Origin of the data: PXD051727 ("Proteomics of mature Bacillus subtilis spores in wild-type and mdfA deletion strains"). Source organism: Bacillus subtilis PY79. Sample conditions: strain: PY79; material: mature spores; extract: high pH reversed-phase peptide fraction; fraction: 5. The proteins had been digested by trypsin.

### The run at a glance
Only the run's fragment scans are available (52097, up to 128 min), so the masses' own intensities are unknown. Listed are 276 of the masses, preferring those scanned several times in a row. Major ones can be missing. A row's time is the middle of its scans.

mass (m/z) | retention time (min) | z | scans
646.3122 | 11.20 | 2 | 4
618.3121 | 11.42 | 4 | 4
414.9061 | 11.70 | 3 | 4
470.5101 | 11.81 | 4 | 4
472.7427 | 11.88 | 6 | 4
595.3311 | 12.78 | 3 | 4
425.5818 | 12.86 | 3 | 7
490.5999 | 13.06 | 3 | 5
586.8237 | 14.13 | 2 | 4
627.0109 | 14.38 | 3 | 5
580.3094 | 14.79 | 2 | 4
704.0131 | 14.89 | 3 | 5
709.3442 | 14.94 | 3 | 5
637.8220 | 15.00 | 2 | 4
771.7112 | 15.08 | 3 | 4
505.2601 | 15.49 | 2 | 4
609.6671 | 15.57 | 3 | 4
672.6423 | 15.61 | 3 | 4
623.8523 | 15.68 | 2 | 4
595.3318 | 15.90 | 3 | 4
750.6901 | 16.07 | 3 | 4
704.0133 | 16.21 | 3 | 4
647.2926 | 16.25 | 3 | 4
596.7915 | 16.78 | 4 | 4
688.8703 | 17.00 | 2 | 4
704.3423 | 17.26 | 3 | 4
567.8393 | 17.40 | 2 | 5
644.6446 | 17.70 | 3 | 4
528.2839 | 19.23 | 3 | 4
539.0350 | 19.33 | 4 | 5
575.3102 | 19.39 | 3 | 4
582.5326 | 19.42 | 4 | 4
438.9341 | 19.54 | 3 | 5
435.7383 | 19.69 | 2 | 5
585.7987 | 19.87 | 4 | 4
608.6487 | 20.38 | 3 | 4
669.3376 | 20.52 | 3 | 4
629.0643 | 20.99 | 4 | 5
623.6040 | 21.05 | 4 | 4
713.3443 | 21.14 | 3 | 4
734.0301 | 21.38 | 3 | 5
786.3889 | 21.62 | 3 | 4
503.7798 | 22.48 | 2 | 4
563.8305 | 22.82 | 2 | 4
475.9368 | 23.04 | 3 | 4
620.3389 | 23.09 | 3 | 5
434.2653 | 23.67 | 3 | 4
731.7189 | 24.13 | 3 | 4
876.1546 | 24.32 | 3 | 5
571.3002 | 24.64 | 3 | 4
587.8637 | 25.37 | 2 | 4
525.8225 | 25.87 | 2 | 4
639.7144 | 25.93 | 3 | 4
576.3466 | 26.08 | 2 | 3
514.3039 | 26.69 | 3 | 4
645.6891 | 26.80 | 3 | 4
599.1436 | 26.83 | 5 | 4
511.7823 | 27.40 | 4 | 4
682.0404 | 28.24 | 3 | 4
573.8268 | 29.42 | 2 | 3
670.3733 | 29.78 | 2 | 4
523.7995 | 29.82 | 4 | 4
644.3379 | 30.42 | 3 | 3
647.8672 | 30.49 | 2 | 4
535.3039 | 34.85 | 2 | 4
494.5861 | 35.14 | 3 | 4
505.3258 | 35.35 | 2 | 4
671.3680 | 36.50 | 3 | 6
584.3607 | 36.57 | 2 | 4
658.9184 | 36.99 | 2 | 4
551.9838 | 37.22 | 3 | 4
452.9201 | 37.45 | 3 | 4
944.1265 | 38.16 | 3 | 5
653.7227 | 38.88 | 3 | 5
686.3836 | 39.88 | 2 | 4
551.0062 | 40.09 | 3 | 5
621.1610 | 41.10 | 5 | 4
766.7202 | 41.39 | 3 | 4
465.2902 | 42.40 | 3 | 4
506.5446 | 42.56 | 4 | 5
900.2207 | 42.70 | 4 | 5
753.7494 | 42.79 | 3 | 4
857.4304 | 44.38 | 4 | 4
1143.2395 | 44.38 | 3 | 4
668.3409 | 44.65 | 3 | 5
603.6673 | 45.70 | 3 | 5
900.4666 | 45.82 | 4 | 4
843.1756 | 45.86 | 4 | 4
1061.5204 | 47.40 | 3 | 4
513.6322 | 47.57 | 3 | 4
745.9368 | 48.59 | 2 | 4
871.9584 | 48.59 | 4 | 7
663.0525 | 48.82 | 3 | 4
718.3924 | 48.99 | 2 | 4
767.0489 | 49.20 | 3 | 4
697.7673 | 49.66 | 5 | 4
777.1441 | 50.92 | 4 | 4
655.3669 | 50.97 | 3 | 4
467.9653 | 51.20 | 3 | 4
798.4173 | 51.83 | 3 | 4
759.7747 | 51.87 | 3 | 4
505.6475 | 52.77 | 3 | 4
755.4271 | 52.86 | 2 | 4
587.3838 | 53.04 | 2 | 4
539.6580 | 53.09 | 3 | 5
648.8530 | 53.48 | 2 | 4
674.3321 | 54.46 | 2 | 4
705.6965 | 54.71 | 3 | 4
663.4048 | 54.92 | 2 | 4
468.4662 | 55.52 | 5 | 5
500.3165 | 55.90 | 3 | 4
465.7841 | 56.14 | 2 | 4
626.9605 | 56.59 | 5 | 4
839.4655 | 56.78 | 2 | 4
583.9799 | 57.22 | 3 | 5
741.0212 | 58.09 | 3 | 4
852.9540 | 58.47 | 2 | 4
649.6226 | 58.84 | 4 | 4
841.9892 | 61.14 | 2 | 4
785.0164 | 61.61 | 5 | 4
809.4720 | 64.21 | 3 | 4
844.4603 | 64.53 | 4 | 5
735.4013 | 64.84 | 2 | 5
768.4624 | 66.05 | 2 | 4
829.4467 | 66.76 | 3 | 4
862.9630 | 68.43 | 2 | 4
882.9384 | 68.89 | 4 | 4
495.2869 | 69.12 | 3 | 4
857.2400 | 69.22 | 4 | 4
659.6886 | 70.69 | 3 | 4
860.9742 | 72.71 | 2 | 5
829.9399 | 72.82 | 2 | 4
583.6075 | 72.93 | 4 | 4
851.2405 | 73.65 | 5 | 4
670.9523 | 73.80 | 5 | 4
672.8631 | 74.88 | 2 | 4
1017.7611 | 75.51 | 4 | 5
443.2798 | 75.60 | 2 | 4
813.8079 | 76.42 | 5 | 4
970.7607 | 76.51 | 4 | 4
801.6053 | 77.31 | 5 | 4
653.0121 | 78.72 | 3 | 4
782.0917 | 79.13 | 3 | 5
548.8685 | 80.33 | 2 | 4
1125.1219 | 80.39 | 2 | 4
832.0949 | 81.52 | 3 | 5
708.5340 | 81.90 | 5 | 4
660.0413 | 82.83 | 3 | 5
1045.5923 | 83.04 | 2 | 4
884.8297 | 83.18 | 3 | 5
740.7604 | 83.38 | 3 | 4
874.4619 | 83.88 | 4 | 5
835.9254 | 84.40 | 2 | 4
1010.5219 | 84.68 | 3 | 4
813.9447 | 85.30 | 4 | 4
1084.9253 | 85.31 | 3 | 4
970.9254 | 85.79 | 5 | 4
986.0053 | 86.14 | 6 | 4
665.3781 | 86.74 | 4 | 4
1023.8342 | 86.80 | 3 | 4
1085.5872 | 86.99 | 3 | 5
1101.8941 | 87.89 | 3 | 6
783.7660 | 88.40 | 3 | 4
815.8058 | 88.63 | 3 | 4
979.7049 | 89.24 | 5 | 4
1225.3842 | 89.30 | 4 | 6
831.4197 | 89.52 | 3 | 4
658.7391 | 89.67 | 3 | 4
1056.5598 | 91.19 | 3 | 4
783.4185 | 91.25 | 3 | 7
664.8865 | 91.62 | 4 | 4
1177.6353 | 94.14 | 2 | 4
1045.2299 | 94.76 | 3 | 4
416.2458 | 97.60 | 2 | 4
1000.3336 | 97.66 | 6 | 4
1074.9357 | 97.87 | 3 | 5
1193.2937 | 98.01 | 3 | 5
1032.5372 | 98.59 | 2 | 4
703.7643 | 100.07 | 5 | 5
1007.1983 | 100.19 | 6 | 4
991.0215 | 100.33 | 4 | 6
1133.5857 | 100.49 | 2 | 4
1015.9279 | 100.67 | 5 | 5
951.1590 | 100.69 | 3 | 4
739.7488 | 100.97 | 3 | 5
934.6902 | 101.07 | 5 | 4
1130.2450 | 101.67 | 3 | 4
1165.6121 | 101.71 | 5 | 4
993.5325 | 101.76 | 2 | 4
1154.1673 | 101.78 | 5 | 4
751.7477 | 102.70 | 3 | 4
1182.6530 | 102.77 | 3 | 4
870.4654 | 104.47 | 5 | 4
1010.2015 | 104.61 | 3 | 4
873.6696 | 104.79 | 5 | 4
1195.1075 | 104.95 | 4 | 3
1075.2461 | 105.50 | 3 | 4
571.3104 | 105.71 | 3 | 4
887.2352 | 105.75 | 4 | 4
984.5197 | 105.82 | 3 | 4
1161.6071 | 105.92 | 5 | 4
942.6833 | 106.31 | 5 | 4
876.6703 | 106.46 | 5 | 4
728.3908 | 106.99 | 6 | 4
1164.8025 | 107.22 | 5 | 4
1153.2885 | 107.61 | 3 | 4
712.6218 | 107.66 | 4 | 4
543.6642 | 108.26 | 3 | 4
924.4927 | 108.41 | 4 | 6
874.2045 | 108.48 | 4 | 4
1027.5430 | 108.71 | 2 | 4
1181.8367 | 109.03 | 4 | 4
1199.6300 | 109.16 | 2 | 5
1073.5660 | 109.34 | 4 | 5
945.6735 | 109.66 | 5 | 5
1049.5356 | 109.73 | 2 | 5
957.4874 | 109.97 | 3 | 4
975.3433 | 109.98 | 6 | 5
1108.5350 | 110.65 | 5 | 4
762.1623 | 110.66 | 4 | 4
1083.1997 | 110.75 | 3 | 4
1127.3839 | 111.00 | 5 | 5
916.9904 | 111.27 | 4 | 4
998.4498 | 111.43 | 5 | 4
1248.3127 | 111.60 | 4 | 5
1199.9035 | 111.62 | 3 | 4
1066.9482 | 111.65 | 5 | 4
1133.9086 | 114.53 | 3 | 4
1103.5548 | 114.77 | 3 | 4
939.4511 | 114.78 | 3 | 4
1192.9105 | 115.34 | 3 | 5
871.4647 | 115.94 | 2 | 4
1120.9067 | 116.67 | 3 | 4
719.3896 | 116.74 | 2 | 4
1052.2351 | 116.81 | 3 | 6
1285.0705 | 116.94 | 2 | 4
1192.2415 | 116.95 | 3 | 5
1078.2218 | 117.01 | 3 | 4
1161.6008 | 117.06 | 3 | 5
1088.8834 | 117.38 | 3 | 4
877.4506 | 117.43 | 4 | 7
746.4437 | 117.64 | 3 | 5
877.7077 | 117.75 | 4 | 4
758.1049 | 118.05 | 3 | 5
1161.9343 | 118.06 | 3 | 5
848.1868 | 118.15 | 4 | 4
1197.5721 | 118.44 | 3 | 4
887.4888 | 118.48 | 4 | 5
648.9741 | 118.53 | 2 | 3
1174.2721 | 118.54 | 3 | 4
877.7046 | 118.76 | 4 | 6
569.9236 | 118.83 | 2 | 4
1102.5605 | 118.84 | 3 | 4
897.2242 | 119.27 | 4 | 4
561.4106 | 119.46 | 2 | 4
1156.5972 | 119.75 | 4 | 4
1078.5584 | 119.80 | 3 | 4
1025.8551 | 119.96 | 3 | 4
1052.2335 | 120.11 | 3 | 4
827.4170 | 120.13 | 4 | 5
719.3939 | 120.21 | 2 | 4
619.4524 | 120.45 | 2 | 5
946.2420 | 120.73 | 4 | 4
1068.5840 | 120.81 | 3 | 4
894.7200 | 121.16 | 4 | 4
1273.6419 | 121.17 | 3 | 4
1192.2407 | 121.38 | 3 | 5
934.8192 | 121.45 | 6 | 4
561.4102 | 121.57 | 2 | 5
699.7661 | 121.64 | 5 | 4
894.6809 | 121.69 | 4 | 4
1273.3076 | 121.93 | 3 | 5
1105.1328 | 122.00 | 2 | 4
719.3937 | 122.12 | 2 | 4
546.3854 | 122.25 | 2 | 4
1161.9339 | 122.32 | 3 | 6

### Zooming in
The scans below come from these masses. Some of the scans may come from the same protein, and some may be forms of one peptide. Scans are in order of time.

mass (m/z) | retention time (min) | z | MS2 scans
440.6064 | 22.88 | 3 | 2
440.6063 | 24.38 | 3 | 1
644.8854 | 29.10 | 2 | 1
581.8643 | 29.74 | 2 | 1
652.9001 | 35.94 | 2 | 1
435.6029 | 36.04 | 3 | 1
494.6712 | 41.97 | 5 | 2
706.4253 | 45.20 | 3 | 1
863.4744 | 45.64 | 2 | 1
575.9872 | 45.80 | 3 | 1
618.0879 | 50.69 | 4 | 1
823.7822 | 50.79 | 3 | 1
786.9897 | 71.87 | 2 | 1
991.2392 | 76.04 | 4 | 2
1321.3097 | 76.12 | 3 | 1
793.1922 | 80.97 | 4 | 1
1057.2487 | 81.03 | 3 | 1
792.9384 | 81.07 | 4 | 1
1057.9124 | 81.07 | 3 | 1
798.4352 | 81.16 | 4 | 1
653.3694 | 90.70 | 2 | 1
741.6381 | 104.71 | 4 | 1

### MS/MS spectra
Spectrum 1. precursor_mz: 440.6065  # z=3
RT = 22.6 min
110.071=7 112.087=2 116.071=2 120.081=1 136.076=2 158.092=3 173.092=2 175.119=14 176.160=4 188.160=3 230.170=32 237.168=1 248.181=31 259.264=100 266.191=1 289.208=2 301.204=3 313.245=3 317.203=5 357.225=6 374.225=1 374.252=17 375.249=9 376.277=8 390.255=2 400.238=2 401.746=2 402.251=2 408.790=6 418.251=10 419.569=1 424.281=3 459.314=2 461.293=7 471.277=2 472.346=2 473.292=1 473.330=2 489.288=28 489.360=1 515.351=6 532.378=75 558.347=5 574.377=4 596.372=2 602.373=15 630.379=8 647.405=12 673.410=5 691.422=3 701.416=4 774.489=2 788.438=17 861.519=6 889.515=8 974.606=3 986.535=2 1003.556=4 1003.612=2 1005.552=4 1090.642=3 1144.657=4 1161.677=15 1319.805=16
Peptide matches:
  [TMT6plex]-STALAN[Deamidated]K[TMT6plex]R	99%
Ion assignments: y1 = 175.119 | y2 = 532.378 | y3 = 647.405 | y7 = 1003.612 | b1 = 317.203 | b2 = 418.251 | b3 = 489.288 | b4 = 602.373 | b5 = 673.410 | b6 = 788.438 | y1-NH3 = 158.092 | y2-NH3 = 515.351 | y3-NH3 = 630.379 | y4-NH3 = 701.416 | b2-H2O = 400.238 | b3-H2O = 471.277 | a1 = 289.208 | a2 = 390.255 | a3 = 461.293 | a4 = 574.377 | prec = 1319.805 | immonium R-NH3 = 112.087 | intact tag = 230.170

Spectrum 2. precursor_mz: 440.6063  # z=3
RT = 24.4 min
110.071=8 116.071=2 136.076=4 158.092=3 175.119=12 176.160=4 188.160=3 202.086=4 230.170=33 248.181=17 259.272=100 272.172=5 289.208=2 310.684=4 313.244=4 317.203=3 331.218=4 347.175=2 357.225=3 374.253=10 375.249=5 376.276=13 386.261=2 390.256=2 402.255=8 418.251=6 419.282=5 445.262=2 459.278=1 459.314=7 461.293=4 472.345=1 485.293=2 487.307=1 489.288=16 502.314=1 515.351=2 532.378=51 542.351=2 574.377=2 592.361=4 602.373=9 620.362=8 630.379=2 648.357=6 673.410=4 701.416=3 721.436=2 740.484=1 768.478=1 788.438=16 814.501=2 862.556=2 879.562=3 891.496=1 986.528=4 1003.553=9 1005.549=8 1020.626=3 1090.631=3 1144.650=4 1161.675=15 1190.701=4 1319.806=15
The same precursor as scan 1, but 2 min later. The peaks in common include scan 1's b1, b2, b3, b4, b5, b6, y1 and y2.
Peptide matches:
  [TMT6plex]-STALAN[Deamidated]K[TMT6plex]R	99%
Ion assignments: y1 = 175.119 | y2 = 532.378 | y7++ = 502.314 | b1 = 317.203 | b2 = 418.251 | b3 = 489.288 | b4 = 602.373 | b5 = 673.410 | b6 = 788.438 | y1-NH3 = 158.092 | y2-NH3 = 515.351 | y3-NH3 = 630.379 | y4-NH3 = 701.416 | y5-NH3 = 814.501 | a1 = 289.208 | a2 = 390.256 | a3 = 461.293 | a4 = 574.377 | prec = 1319.806 | intact tag = 230.170

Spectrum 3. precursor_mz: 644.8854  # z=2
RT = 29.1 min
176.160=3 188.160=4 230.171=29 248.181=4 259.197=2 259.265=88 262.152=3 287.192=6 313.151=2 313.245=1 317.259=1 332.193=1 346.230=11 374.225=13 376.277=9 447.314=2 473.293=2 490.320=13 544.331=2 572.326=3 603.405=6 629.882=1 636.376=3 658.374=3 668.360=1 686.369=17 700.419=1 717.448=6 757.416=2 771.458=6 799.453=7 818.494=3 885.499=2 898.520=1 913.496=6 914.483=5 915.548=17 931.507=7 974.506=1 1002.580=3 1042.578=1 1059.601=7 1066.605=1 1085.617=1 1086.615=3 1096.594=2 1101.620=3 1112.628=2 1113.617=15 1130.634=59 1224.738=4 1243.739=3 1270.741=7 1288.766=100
Peptide matches:
  [TMT6plex]-GSPTNINK[TMT6plex]	99%
Ion assignments: y1 = 376.277 | y2 = 490.320 | y3 = 603.405 | y4 = 717.448 | y5 = 818.494 | y6 = 915.548 | y7 = 1002.580 | b1 = 287.192 | b2 = 374.225 | b4 = 572.326 | b5 = 686.369 | b6 = 799.453 | b7 = 913.496 | y2-NH3 = 473.293 | y4-NH3 = 700.419 | y6-NH3 = 898.520 | b5-H2O = 668.360 | a1 = 259.197 | a2 = 346.230 | a4 = 544.331 | a5 = 658.374 | a6 = 771.458 | a7 = 885.499 | prec-NH3++ = 636.376 | prec = 1288.766 | int PTN = 313.151 | intact tag = 230.171

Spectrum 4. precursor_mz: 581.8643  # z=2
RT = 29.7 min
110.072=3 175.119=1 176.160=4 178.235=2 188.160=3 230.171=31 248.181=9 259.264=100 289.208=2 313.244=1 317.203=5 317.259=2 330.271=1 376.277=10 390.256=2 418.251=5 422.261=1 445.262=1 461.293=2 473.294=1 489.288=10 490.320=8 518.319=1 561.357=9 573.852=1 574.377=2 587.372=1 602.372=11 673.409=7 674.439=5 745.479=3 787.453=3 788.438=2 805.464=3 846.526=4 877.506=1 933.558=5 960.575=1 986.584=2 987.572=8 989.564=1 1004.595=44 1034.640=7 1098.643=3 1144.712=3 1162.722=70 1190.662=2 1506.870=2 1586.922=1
Compared with scan 2, this peptide measures about 157.08 Da lighter. The peaks in common include that scan's b1, b2, b3, b4 and b5.
Peptide matches:
  [TMT6plex]-STALANK[TMT6plex]	99%
Ion assignments: y1 = 376.277 | y2 = 490.320 | y3 = 561.357 | y4 = 674.439 | y5 = 745.479 | y6 = 846.526 | b1 = 317.203 | b2 = 418.251 | b3 = 489.288 | b4 = 602.372 | b5 = 673.409 | b6 = 787.453 | y2-NH3 = 473.294 | a1 = 289.208 | a2 = 390.256 | a3 = 461.293 | a4 = 574.377 | prec = 1162.722 | intact tag = 230.171

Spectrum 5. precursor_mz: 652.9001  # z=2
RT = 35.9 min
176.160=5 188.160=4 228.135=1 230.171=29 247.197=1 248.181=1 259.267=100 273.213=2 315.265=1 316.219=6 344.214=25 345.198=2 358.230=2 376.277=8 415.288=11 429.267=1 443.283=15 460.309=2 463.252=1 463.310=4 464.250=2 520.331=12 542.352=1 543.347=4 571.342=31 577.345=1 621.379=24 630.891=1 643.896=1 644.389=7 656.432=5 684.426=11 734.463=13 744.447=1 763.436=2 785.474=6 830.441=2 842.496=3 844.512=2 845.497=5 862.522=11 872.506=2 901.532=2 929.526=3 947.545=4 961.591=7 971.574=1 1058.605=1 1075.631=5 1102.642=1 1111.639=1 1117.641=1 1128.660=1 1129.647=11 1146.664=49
Peptide matches:
  [TMT6plex]-NVQITGSK[TMT6plex]	99%
Ion assignments: y1 = 376.277 | y2 = 463.310 | y3 = 520.331 | y4 = 621.379 | y5 = 734.463 | y6 = 862.522 | y7 = 961.591 | b1 = 344.214 | b2 = 443.283 | b3 = 571.342 | b4 = 684.426 | b5 = 785.474 | b6 = 842.496 | b7 = 929.526 | y6-H2O = 844.512 | y6-NH3 = 845.497 | a1 = 316.219 | a2 = 415.288 | a3 = 543.347 | a4 = 656.432 | a7 = 901.532 | prec-H2O++ = 643.896 | prec-NH3++ = 644.389 | int VQ = 228.135 | intact tag = 230.171

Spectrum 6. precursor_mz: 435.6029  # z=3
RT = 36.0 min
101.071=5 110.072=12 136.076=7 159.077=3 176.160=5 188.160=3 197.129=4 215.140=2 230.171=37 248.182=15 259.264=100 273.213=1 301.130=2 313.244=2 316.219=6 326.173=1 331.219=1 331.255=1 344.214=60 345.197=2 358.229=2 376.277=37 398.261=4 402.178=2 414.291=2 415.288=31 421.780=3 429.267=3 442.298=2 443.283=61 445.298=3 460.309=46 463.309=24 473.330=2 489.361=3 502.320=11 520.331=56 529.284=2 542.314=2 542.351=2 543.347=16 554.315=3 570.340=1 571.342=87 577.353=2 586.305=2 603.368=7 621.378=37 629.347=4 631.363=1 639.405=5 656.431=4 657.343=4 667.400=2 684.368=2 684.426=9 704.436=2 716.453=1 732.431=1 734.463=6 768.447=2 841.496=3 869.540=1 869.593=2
Same neutral mass as scan 5, at another charge and at about the same time. Recurring here: that scan's b2, b3, b4, y1, y2, y3, y4 and y5.
Peptide matches:
  [TMT6plex]-NVQITGSK[TMT6plex]	99%
Ion assignments: y1 = 376.277 | y2 = 463.309 | y3 = 520.331 | y4 = 621.378 | y5 = 734.463 | b1 = 344.214 | b2 = 443.283 | b3 = 571.342 | b4 = 684.426 | y2-H2O = 445.298 | y3-H2O = 502.320 | y4-H2O = 603.368 | y5-H2O = 716.453 | b3-NH3 = 554.315 | b4-NH3 = 667.400 | b5-NH3 = 768.447 | a1 = 316.219 | a2 = 415.288 | a3 = 543.347 | a4 = 656.431 | int TG = 159.077 | int IT-H2O = 197.129 | int IT = 215.140 | immonium Q = 101.071 | intact tag = 230.171

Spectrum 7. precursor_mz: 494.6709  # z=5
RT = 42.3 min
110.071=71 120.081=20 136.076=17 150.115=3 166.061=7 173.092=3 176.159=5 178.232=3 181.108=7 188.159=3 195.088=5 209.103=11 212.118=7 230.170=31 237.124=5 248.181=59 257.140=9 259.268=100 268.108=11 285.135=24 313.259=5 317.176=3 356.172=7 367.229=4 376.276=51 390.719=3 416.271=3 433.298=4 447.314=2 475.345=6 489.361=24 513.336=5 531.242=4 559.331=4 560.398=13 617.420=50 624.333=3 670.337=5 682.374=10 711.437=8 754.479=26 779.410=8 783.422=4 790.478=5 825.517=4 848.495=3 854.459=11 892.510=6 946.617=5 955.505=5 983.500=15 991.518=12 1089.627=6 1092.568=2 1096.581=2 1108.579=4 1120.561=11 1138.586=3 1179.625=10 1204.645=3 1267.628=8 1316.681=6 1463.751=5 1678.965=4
Peptide matches:
  [TMT6plex]-FHALTSHDEITYAHGALK[TMT6plex]	98%
Ion assignments: y1 = 376.276 | y2 = 489.361 | y3 = 560.398 | y4 = 617.420 | y5 = 754.479 | y6 = 825.517 | y8 = 1089.627 | b8 = 1138.586 | b9 = 1267.628 | y12-H2O++ = 783.422 | b11-H2O = 1463.751 | int HA-CO = 181.108 | int HG = 195.088 | int HA = 209.103 | immonium H = 110.071 | immonium F = 120.081 | immonium Y = 136.076 | intact tag = 230.170

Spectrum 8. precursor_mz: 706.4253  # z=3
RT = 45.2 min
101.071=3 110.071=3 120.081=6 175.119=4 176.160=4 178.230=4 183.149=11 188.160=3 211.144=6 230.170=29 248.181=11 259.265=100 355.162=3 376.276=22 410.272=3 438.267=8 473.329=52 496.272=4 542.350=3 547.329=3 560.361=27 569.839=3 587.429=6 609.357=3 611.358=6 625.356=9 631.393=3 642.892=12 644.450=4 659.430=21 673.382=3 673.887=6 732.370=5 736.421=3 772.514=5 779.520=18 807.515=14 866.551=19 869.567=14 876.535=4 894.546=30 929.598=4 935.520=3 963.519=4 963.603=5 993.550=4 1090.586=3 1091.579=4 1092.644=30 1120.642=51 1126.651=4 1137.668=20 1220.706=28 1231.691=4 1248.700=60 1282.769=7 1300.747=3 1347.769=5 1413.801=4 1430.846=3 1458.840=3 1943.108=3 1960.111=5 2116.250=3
Peptide matches:
  [TMT6plex]-K[TMT6plex]GYSPEQPIVSPK[TMT6plex]	99%
Ion assignments: y1 = 376.276 | y2 = 473.329 | y3 = 560.361 | y4 = 659.430 | y5 = 772.514 | y6 = 869.567 | b1 = 587.429 | b2 = 644.450 | b3 = 807.515 | b4 = 894.546 | b6 = 1120.642 | b7 = 1248.700 | b8++ = 673.382 | b9 = 1458.840 | y3-H2O = 542.350 | b4-H2O = 876.535 | a3 = 779.520 | a4 = 866.551 | a6 = 1092.644 | a7 = 1220.706 | a9 = 1430.846 | int PI-CO = 183.149 | int PI = 211.144 | int PEQ = 355.162 | immonium Q = 101.071 | intact tag = 230.170

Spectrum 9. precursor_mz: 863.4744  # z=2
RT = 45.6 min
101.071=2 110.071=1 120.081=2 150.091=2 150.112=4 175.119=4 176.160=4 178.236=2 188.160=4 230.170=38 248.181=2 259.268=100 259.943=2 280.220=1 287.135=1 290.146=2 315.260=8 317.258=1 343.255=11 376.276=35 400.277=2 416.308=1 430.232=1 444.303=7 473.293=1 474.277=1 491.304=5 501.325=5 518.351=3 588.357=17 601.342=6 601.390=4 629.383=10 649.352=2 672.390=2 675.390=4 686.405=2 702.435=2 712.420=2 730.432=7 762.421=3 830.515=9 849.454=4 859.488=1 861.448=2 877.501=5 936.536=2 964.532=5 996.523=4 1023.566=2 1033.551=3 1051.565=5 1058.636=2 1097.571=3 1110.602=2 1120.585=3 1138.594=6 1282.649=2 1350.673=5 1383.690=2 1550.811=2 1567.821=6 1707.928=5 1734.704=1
Peptide matches:
  [TMT6plex]-LTGQTFSSSPN[Deamidated]K[TMT6plex]	99%
Ion assignments: y1 = 376.276 | y2 = 491.304 | y3 = 588.357 | y4 = 675.390 | y5 = 762.421 | y6 = 849.454 | y7 = 996.523 | y8 = 1097.571 | y10 = 1282.649 | y11 = 1383.690 | b1 = 343.255 | b2 = 444.303 | b3 = 501.325 | b4 = 629.383 | b5 = 730.432 | b6 = 877.501 | b7 = 964.532 | b8 = 1051.565 | b9 = 1138.594 | b11 = 1350.673 | y2-H2O = 473.293 | y2-NH3 = 474.277 | b5-H2O = 712.420 | b6-H2O = 859.488 | b8-H2O = 1033.551 | b9-H2O = 1120.585 | a1 = 315.260 | a2 = 416.308 | a4 = 601.390 | a5 = 702.435 | a7 = 936.536 | a8 = 1023.566 | a9 = 1110.602 | int TGQ = 287.135 | immonium Q = 101.071 | immonium F = 120.081 | intact tag = 230.170

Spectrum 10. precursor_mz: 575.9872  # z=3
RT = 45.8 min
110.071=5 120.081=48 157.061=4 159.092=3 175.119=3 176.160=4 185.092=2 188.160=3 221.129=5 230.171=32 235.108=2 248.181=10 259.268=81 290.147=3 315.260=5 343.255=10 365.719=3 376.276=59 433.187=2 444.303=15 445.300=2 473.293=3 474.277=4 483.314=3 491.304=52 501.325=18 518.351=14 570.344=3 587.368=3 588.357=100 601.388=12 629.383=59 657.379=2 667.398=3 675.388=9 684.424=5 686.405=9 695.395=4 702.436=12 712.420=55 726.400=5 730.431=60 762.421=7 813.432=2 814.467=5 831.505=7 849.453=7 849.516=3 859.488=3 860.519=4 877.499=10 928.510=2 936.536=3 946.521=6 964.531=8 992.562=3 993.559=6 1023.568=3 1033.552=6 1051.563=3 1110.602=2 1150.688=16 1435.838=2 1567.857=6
The same neutral mass as scan 9, at another charge and at about the same time. Recurring here: that scan's b7, b8, y1, y2, y3, y4, y5 and y6.
Peptide matches:
  [TMT6plex]-LTGQTFSSSPN[Deamidated]K[TMT6plex]	99%
Ion assignments: y1 = 376.276 | y2 = 491.304 | y3 = 588.357 | y4 = 675.388 | y5 = 762.421 | y6 = 849.453 | b1 = 343.255 | b2 = 444.303 | b3 = 501.325 | b4 = 629.383 | b5 = 730.431 | b6 = 877.499 | b7 = 964.531 | b8 = 1051.563 | y2-H2O = 473.293 | y2-NH3 = 474.277 | y3-H2O = 570.344 | y4-H2O = 657.379 | b3-H2O = 483.314 | b5-H2O = 712.420 | b6-H2O = 859.488 | b7-H2O = 946.521 | b8-H2O = 1033.552 | a1 = 315.260 | a4 = 601.388 | a5 = 702.436 | a7 = 936.536 | a8 = 1023.568 | int SP = 185.092 | int FS = 235.108 | immonium F = 120.081 | intact tag = 230.171

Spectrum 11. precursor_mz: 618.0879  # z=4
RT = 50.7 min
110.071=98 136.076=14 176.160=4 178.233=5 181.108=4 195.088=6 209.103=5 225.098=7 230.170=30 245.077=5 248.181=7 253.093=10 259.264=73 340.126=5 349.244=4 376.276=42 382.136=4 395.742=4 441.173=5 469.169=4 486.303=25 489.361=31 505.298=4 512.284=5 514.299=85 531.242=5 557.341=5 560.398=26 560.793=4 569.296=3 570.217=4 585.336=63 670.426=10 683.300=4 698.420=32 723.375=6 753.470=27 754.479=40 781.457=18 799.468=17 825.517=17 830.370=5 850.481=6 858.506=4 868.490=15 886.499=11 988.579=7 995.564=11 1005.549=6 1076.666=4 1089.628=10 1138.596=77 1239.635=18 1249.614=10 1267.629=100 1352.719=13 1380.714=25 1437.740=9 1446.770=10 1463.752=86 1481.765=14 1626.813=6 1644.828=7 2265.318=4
Same neutral mass as scan 7, at another charge, but 8 min later. Recurring here: that scan's b8, b9, y1, y2, y3, y5, y6 and y8.
Peptide matches:
  [TMT6plex]-FHALTSHDEITYAHGALK[TMT6plex]	99%
Ion assignments: y1 = 376.276 | y2 = 489.361 | y3 = 560.398 | y5 = 754.479 | y6 = 825.517 | y7 = 988.579 | y8 = 1089.628 | y11 = 1446.770 | b2 = 514.299 | b3 = 585.336 | b4 = 698.420 | b5 = 799.468 | b6 = 886.499 | b7++ = 512.284 | b8 = 1138.596 | b9 = 1267.629 | b10 = 1380.714 | b11 = 1481.765 | b12 = 1644.828 | b5-H2O = 781.457 | b6-H2O = 868.490 | b7-H2O = 1005.549 | b8-H2O++ = 560.793 | b9-H2O = 1249.614 | b11-H2O = 1463.752 | b12-H2O = 1626.813 | a1 = 349.244 | a2 = 486.303 | a3 = 557.341 | a4 = 670.426 | a6 = 858.506 | a9 = 1239.635 | a10 = 1352.719 | int HA-CO = 181.108 | int HG = 195.088 | int HA = 209.103 | int SH = 225.098 | int DE = 245.077 | int HD = 253.093 | int SHD = 340.126 | int HDE = 382.136 | int TSHD = 441.173 | int SHDE = 469.169 | immonium H = 110.071 | immonium Y = 136.076 | intact tag = 230.170

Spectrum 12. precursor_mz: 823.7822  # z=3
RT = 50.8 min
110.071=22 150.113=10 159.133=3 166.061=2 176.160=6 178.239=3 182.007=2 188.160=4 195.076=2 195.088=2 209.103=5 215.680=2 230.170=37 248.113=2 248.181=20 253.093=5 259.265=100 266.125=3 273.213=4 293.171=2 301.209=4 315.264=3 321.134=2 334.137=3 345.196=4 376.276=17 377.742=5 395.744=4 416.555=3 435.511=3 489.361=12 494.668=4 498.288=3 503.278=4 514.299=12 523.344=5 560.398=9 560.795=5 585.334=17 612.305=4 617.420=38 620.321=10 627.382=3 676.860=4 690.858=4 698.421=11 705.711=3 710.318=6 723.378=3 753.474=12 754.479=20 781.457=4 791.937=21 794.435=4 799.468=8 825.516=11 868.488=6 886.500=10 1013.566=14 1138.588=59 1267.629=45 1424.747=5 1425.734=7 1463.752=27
The same neutral mass as scan 11, at another charge and at about the same time. The peaks in common include that scan's b6, b8, b9, y1, y2, y3, y5 and y6.
Peptide matches:
  [TMT6plex]-FHALTSHDEITYAHGALK[TMT6plex]	99%
Ion assignments: y1 = 376.276 | y2 = 489.361 | y3 = 560.398 | y4 = 617.420 | y5 = 754.479 | y5++ = 377.742 | y6 = 825.516 | b2 = 514.299 | b3 = 585.334 | b3++ = 293.171 | b4 = 698.421 | b5 = 799.468 | b6 = 886.500 | b8 = 1138.588 | b9 = 1267.629 | b10++ = 690.858 | b5-H2O = 781.457 | b6-H2O = 868.488 | b7-H2O++ = 503.278 | b8-H2O++ = 560.795 | b11-H2O = 1463.752 | int HG = 195.088 | int HA = 209.103 | int HD = 253.093 | int AHG = 266.125 | immonium H = 110.071 | intact tag = 230.170

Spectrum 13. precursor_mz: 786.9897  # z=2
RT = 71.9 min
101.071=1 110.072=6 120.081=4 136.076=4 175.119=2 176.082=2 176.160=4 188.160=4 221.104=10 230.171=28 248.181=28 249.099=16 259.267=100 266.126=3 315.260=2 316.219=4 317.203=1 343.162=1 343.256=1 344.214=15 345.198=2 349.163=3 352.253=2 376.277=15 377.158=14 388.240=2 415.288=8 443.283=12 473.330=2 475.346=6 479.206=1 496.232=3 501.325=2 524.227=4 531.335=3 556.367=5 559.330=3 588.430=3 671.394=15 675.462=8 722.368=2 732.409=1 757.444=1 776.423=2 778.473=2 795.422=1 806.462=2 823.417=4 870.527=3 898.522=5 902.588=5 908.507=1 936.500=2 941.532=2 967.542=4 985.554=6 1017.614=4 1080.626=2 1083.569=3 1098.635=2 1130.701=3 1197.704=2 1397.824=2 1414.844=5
Peptide matches:
  [TMT6plex]-NVIDNISLVK[TMT6plex]	99%
Ion assignments: y1 = 376.277 | y2 = 475.346 | y3 = 588.430 | y4 = 675.462 | y6 = 902.588 | y7 = 1017.614 | y8 = 1130.701 | b1 = 344.214 | b2 = 443.283 | b3 = 556.367 | b4 = 671.394 | b6 = 898.522 | b7 = 985.554 | b8 = 1098.635 | b9 = 1197.704 | b7-H2O = 967.542 | b8-H2O = 1080.626 | a1 = 316.219 | a2 = 415.288 | a6 = 870.527 | prec-NH3++ = 778.473 | int IDN = 343.162 | intact tag = 230.171

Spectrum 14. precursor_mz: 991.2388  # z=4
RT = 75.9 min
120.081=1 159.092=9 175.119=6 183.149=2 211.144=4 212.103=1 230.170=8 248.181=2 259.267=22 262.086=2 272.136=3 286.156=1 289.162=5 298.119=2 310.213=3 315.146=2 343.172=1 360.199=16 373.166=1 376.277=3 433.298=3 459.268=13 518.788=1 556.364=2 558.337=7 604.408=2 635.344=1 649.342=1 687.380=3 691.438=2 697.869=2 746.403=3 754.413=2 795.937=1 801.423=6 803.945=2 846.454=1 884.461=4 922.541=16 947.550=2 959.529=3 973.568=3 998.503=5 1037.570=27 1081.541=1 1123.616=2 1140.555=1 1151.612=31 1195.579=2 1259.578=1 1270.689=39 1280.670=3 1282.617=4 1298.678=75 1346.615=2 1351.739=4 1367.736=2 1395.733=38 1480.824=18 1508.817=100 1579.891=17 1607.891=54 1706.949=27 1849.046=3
Peptide matches:
  [TMT6plex]-GK[TMT6plex]YDDNFPLVVWQTGSGTQSNM[Oxidation]NM[Oxidation]NEVVANR	99%
Ion assignments: y1 = 175.119 | y2 = 289.162 | y3 = 360.199 | y4 = 459.268 | y5 = 558.337 | y6 = 687.380 | y7 = 801.423 | b4 = 922.541 | b5 = 1037.570 | b6 = 1151.612 | b7 = 1298.678 | b8 = 1395.733 | b9 = 1508.817 | b10 = 1607.891 | b11 = 1706.949 | y2-NH3 = 272.136 | y3-NH3 = 343.172 | y8-CH4SO = 884.461 | y9-CH4SO = 998.503 | y11-CH4SO = 1259.578 | y12-CH4SO = 1346.615 | b7-H2O = 1280.670 | b9-NH3++ = 746.403 | b10-NH3++ = 795.937 | a6 = 1123.616 | a7 = 1270.689 | a8 = 1367.736 | a9 = 1480.824 | a10 = 1579.891 | int PL-CO = 183.149 | int PL = 211.144 | int NM[Oxidation] = 262.086 | int VW = 286.156 | int PLV = 310.213 | int WQ = 315.146 | immonium F = 120.081 | immonium W = 159.092 | intact tag = 230.170

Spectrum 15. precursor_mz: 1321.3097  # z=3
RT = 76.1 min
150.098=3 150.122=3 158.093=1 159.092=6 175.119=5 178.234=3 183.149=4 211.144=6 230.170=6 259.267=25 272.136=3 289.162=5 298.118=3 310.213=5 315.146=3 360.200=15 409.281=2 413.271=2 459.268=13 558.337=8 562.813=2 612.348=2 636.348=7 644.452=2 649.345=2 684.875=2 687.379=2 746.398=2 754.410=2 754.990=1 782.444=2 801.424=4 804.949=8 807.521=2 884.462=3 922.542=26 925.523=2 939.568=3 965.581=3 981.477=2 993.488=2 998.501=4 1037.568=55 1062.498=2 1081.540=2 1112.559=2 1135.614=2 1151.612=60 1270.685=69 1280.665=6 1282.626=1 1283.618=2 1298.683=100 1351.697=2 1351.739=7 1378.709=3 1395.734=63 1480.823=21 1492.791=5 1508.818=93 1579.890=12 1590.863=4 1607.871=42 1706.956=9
The same neutral mass as scan 14, in a different charge state and at about the same time. Shared peaks include that scan's b11, y1, y2, y3, y4, y5, y6 and y7.
Peptide matches:
  [TMT6plex]-GK[TMT6plex]YDDNFPLVVWQTGSGTQSNM[Oxidation]NM[Oxidation]NEVVANR	99%
Ion assignments: y1 = 175.119 | y2 = 289.162 | y3 = 360.200 | y4 = 459.268 | y5 = 558.337 | y6 = 687.379 | y7 = 801.424 | y9 = 1062.498 | b2 = 644.452 | b3 = 807.521 | b4 = 922.542 | b5 = 1037.568 | b6 = 1151.612 | b7 = 1298.683 | b8 = 1395.734 | b9 = 1508.818 | b11 = 1706.956 | y1-NH3 = 158.093 | y2-NH3 = 272.136 | y8-CH4SO = 884.462 | y9-CH4SO = 998.501 | b7-H2O = 1280.665 | b8-NH3 = 1378.709 | b9-NH3++ = 746.398 | b10-NH3 = 1590.863 | a7 = 1270.685 | a9 = 1480.823 | int PL-CO = 183.149 | int PL = 211.144 | int PLV = 310.213 | int WQ = 315.146 | int PLVV = 409.281 | immonium W = 159.092 | intact tag = 230.170

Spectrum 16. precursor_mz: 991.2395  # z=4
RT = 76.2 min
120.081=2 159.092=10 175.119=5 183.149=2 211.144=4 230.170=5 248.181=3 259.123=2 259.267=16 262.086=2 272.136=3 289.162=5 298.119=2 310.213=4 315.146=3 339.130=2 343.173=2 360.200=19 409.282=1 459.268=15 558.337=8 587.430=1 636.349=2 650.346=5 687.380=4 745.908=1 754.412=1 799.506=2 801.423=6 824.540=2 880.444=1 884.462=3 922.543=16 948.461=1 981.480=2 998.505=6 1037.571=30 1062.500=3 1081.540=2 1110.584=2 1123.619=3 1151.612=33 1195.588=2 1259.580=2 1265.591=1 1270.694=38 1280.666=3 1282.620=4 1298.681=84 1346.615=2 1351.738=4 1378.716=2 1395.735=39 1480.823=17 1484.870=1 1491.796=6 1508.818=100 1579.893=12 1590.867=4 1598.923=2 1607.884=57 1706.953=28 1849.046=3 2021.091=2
Same precursor as scan 14 and at about the same time. Recurring here: scan 14's b11, y1, y2, y3, y4, y5, y6 and y7.
Peptide matches:
  [TMT6plex]-GK[TMT6plex]YDDNFPLVVWQTGSGTQSNM[Oxidation]NM[Oxidation]NEVVANR	99%
Ion assignments: y1 = 175.119 | y2 = 289.162 | y3 = 360.200 | y4 = 459.268 | y5 = 558.337 | y6 = 687.380 | y7 = 801.423 | y8 = 948.461 | y9 = 1062.500 | b4 = 922.543 | b5 = 1037.571 | b6 = 1151.612 | b7 = 1298.681 | b8 = 1395.735 | b9 = 1508.818 | b10 = 1607.884 | b11 = 1706.953 | b13 = 2021.091 | y2-NH3 = 272.136 | y3-NH3 = 343.173 | y8-CH4SO = 884.462 | y9-CH4SO = 998.505 | y11-CH4SO = 1259.580 | y12-CH4SO = 1346.615 | b7-H2O = 1280.666 | b8-NH3 = 1378.716 | b9-NH3 = 1491.796 | b9-H2O++ = 745.908 | b10-NH3 = 1590.867 | a6 = 1123.619 | a7 = 1270.694 | a9 = 1480.823 | a10 = 1579.893 | int PL-CO = 183.149 | int PL = 211.144 | int NM[Oxidation] = 262.086 | int PLV = 310.213 | int WQ = 315.146 | int PLVV = 409.282 | immonium F = 120.081 | immonium W = 159.092 | intact tag = 230.170

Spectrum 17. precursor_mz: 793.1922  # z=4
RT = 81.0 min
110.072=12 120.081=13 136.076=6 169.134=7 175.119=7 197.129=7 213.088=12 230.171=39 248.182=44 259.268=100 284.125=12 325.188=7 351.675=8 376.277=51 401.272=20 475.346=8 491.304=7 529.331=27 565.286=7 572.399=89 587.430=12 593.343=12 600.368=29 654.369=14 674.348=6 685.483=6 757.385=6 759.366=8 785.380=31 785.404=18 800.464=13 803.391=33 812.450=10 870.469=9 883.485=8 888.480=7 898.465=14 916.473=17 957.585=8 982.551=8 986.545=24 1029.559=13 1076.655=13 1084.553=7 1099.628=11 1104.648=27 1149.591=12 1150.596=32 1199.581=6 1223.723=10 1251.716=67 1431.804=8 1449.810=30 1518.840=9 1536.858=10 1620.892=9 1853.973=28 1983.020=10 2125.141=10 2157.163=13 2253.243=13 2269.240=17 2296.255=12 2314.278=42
Peptide matches:
  [TMT6plex]-K[TMT6plex]PGESFFPTSTTDEATLTDIPVK[TMT6plex] isolated at M+1	99%
Ion assignments: y1 = 376.277 | y2 = 475.346 | y3 = 572.399 | y4 = 685.483 | b1 = 587.430 | b5 = 957.585 | b6 = 1104.648 | b7 = 1251.716 | b9 = 1449.810 | b10 = 1536.858 | b13 = 1853.973 | b14 = 1983.020 | b9-H2O = 1431.804 | b10-H2O = 1518.840 | a6 = 1076.655 | a7 = 1223.723 | int PGE = 284.125 | immonium F = 120.081 | intact tag = 230.171

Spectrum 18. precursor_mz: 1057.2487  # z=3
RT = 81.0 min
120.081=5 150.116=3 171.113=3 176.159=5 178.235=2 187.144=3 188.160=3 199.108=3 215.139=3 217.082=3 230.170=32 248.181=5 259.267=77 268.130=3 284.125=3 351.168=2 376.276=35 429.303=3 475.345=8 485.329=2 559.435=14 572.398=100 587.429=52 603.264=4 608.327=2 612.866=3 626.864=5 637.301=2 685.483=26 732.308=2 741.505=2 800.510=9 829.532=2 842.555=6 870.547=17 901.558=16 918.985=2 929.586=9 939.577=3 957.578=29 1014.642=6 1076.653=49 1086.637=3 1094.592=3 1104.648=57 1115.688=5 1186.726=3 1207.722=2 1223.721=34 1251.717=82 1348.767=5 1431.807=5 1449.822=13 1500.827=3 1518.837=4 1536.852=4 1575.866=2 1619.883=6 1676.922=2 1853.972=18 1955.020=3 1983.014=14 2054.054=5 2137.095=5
Peptide matches:
  [TMT6plex]-K[TMT6plex]PGESFFPTSTTDEATLTDIPVK[TMT6plex] isolated at M+1	99%
Ion assignments: y1 = 376.276 | y2 = 475.345 | y3 = 572.398 | y4 = 685.483 | y5 = 800.510 | y6 = 901.558 | y7 = 1014.642 | y8 = 1115.688 | y9 = 1186.726 | b1 = 587.429 | b3 = 741.505 | b4 = 870.547 | b5 = 957.578 | b6 = 1104.648 | b7 = 1251.717 | b8 = 1348.767 | b9 = 1449.822 | b10 = 1536.852 | b13 = 1853.972 | b14 = 1983.014 | b15 = 2054.054 | b5-H2O = 939.577 | b6-H2O = 1086.637 | b9-H2O = 1431.807 | b10-H2O = 1518.837 | b11-H2O = 1619.883 | b13-NH3++ = 918.985 | b16-H2O = 2137.095 | a1 = 559.435 | a4 = 842.555 | a5 = 929.586 | a6 = 1076.653 | a7 = 1223.721 | a14 = 1955.020 | int PT-CO = 171.113 | int TL-CO = 187.144 | int PT = 199.108 | int TL = 215.139 | int ES = 217.082 | int PGE = 284.125 | int PTSTTD = 603.264 | immonium F = 120.081 | intact tag = 230.170

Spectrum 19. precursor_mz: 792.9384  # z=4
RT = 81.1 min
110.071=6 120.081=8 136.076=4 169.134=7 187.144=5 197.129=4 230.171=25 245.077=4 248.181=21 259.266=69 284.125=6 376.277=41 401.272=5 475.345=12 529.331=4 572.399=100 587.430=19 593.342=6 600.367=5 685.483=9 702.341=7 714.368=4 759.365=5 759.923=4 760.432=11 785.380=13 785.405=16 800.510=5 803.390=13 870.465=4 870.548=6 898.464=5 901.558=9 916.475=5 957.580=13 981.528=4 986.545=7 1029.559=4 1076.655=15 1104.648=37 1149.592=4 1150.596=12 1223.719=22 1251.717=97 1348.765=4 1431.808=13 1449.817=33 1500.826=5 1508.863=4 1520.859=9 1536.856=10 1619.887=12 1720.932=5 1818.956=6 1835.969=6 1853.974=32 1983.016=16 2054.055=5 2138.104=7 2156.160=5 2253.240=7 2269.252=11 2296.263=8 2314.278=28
Peptide matches:
  [TMT6plex]-K[TMT6plex]PGESFFPTSTTDEATLTDIPVK[TMT6plex]	99%
Ion assignments: y1 = 376.277 | y2 = 475.345 | y3 = 572.399 | y4 = 685.483 | y5 = 800.510 | y6 = 901.558 | b1 = 587.430 | b4 = 870.548 | b5 = 957.580 | b6 = 1104.648 | b7 = 1251.717 | b8 = 1348.765 | b9 = 1449.817 | b10 = 1536.856 | b13 = 1853.974 | b14 = 1983.016 | b15 = 2054.055 | b9-H2O = 1431.808 | b10-H2O++ = 759.923 | b11-H2O = 1619.887 | b12-H2O = 1720.932 | b13-H2O = 1835.969 | a6 = 1076.655 | a7 = 1223.719 | a10 = 1508.863 | int PV-CO = 169.134 | int PV = 197.129 | int DE = 245.077 | int PGE = 284.125 | immonium F = 120.081 | intact tag = 230.171

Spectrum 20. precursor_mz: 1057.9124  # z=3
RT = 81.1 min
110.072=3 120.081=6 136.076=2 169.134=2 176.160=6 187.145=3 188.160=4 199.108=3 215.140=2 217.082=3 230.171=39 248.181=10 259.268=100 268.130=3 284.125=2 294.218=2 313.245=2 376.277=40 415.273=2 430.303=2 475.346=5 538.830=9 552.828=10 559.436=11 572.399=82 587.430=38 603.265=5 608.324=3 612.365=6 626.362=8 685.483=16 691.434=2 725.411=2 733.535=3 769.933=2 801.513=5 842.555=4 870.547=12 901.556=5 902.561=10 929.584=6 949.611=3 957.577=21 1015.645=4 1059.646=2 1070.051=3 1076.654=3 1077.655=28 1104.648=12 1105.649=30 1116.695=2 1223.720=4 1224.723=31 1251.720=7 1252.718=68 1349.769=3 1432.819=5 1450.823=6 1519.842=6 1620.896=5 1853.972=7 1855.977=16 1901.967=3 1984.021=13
Peptide matches:
  [TMT6plex]-K[TMT6plex]PGESFFPTSTTDEATLTDIPVK[TMT6plex] isolated at M+3	99%
Ion assignments: y1 = 376.277 | y2 = 475.346 | y3 = 572.399 | y4 = 685.483 | y6 = 901.556 | b1 = 587.430 | b1++ = 294.218 | b4 = 870.547 | b5 = 957.577 | b6 = 1104.648 | b6++ = 552.828 | b7 = 1251.720 | b7++ = 626.362 | b9++ = 725.411 | b13 = 1853.972 | a1 = 559.436 | a4 = 842.555 | a5 = 929.584 | a6 = 1076.654 | a7 = 1223.720 | int PGE = 284.125 | int PTSTTD = 603.265 | immonium F = 120.081 | intact tag = 230.171 | y6 isotope = 902.561 | a6 isotope = 1077.655 | b6 isotope = 1105.649 | a7 isotope = 1224.723 | b7 isotope = 1252.718

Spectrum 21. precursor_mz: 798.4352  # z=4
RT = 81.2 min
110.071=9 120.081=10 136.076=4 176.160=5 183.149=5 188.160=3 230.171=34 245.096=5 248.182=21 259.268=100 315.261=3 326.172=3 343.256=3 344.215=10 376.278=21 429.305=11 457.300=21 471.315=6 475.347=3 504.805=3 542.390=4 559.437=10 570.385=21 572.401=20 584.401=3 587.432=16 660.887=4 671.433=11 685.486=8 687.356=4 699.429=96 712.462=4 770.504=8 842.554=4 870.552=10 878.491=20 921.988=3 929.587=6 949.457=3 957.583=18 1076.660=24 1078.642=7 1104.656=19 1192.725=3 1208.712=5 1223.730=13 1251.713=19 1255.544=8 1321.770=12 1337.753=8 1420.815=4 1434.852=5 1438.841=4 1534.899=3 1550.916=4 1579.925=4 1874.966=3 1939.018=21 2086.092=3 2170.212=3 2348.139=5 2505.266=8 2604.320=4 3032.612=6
Relative to scan 19, the neutral mass is about 21.99 Da heavier. Recurring here: scan 19's b4, b5, b6, b7, y1, y2, y3 and y4.
Peptide matches:
  [TMT6plex]-K[TMT6plex]PGESFFPTSTTDEATLTDIPVK[TMT6plex] and a sodium ion in place of a proton (+21.982 Da), position not fixed by the fragments	90%
Ion assignments: y1 = 376.278 | y2 = 475.347 | y3 = 572.401 | y4 = 685.486 | y9 = 1208.712 | y10 = 1337.753 | y15++ = 921.988 | y22 = 2604.320 | b1 = 587.432 | b4 = 870.552 | b5 = 957.583 | b6 = 1104.656 | b7 = 1251.713 | a1 = 559.437 | a4 = 842.554 | a5 = 929.587 | a6 = 1076.660 | a7 = 1223.730 | immonium F = 120.081 | intact tag = 230.171

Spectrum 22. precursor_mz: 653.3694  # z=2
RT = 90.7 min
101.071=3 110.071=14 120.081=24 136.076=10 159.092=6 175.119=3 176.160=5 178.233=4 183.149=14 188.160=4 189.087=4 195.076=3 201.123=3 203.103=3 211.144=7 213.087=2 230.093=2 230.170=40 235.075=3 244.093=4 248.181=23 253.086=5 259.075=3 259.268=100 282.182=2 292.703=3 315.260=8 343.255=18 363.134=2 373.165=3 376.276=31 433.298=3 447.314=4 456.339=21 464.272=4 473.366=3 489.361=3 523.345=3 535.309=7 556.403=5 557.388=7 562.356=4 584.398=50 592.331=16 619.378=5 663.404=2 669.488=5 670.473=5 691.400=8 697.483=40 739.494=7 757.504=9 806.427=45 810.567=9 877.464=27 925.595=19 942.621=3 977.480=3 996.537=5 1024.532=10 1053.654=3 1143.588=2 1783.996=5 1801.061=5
Peptide matches:
  [TMT6plex]-ILQLLDQM[Oxidation]S	99%
Ion assignments: y2 = 253.086 | b1 = 343.255 | b2 = 456.339 | b3 = 584.398 | b4 = 697.483 | b5 = 810.567 | b6 = 925.595 | b7 = 1053.654 | y2-CH4SO = 189.087 | y2-H2O = 235.075 | y3-H2O = 363.134 | a1 = 315.260 | a3 = 556.403 | a4 = 669.488 | immonium Q = 101.071 | intact tag = 230.170

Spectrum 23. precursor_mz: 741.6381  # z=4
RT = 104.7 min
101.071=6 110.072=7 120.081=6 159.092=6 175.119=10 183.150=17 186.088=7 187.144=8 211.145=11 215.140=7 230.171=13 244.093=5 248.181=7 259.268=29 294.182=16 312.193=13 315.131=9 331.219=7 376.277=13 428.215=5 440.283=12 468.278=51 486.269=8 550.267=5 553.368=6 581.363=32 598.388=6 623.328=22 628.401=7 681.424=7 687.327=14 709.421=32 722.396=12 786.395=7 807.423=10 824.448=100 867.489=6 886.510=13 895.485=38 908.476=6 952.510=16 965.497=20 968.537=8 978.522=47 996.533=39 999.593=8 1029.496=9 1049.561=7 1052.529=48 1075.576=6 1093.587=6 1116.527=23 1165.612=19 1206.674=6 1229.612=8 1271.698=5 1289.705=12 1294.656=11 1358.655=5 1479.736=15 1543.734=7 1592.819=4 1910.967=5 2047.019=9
Peptide matches:
  [TMT6plex]-THLQDATPLTLGQEISGWVHM[Oxidation]LDR	99%
Ion assignments: y1 = 175.119 | y4 = 550.267 | y5 = 687.327 | y6 = 786.395 | y8 = 1029.496 | y9 = 1116.527 | y10 = 1229.612 | y11 = 1358.655 | y13 = 1543.734 | b1 = 331.219 | b2 = 468.278 | b3 = 581.363 | b4 = 709.421 | b5 = 824.448 | b6 = 895.485 | b7 = 996.533 | b8 = 1093.587 | b9 = 1206.674 | y4-CH4SO = 486.269 | y5-CH4SO = 623.328 | y6-CH4SO = 722.396 | y7-CH4SO = 908.476 | y8-CH4SO = 965.497 | y9-CH4SO = 1052.529 | y10-CH4SO = 1165.612 | y11-CH4SO = 1294.656 | y13-CH4SO = 1479.736 | y14-CH4SO = 1592.819 | b5-NH3 = 807.423 | b7-H2O = 978.522 | b8-H2O = 1075.576 | b10-H2O = 1289.705 | a2 = 440.283 | a3 = 553.368 | a4 = 681.424 | a6 = 867.489 | a7 = 968.537 | int PL-CO = 183.150 | int GQ = 186.088 | int LT-CO = 187.144 | int PL = 211.145 | int LT = 215.140 | int QD = 244.093 | int TPL-H2O = 294.182 | int TPL = 312.193 | int QDA = 315.131 | int LQDA = 428.215 | immonium Q = 101.071 | immonium H = 110.072 | immonium W = 159.092 | intact tag = 230.171

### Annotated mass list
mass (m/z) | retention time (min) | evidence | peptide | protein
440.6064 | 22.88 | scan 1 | [TMT6plex]-STALAN[Deamidated]K[TMT6plex]R | fumC
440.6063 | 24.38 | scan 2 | [TMT6plex]-STALAN[Deamidated]K[TMT6plex]R | fumC
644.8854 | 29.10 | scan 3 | [TMT6plex]-GSPTNINK[TMT6plex] | cdaR
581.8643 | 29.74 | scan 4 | [TMT6plex]-STALANK[TMT6plex] | fumC
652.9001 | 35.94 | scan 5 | [TMT6plex]-NVQITGSK[TMT6plex] | cdaR
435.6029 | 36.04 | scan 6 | [TMT6plex]-NVQITGSK[TMT6plex] | cdaR
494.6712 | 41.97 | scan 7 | [TMT6plex]-FHALTSHDEITYAHGALK[TMT6plex] | fumC
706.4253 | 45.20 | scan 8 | [TMT6plex]-K[TMT6plex]GYSPEQPIVSPK[TMT6plex] | cdaR
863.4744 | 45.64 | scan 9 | [TMT6plex]-LTGQTFSSSPN[Deamidated]K[TMT6plex] | fumC
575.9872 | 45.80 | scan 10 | [TMT6plex]-LTGQTFSSSPN[Deamidated]K[TMT6plex] | fumC
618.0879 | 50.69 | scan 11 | [TMT6plex]-FHALTSHDEITYAHGALK[TMT6plex] | fumC
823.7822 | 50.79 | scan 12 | [TMT6plex]-FHALTSHDEITYAHGALK[TMT6plex] | fumC
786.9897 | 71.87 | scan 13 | [TMT6plex]-NVIDNISLVK[TMT6plex] | cdaR
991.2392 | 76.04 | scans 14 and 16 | [TMT6plex]-GK[TMT6plex]YDDNFPLVVWQTGSGTQSNM[Oxidation]NM[Oxidation]NEVVANR | fumC
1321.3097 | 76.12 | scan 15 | [TMT6plex]-GK[TMT6plex]YDDNFPLVVWQTGSGTQSNM[Oxidation]NM[Oxidation]NEVVANR | fumC
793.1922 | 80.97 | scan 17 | [TMT6plex]-K[TMT6plex]PGESFFPTSTTDEATLTDIPVK[TMT6plex] isolated at M+1 | cdaR
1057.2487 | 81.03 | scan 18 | [TMT6plex]-K[TMT6plex]PGESFFPTSTTDEATLTDIPVK[TMT6plex] isolated at M+1 | cdaR
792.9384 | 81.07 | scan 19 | [TMT6plex]-K[TMT6plex]PGESFFPTSTTDEATLTDIPVK[TMT6plex] | cdaR
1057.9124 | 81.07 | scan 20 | [TMT6plex]-K[TMT6plex]PGESFFPTSTTDEATLTDIPVK[TMT6plex] isolated at M+3 | cdaR
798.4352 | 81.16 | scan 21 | [TMT6plex]-K[TMT6plex]PGESFFPTSTTDEATLTDIPVK[TMT6plex] with a sodium ion in place of a proton (+21.982 Da) (unlocalised) | cdaR
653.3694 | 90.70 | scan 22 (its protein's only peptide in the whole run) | [TMT6plex]-ILQLLDQM[Oxidation]S | yprA (rests on one peptide)
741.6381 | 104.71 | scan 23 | [TMT6plex]-THLQDATPLTLGQEISGWVHM[Oxidation]LDR | fumC

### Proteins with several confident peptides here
- Scans 1, 2, 4, 7, 9, 10, 11, 12, 14, 15, 16 and 23: 6 peptides of Fumarate hydratase class II (fumC, P07343). These scans cover residues 53-60, 82-112, 185-208 and 251-280 of its 462 residues.
- Scans 3, 5, 6, 8, 13, 17, 18, 19, 20 and 21: 5 peptides of CdaA regulatory protein CdaR (cdaR, O34659). These scans cover residues 36-58, 157-187 and 358-365 of its 483 residues.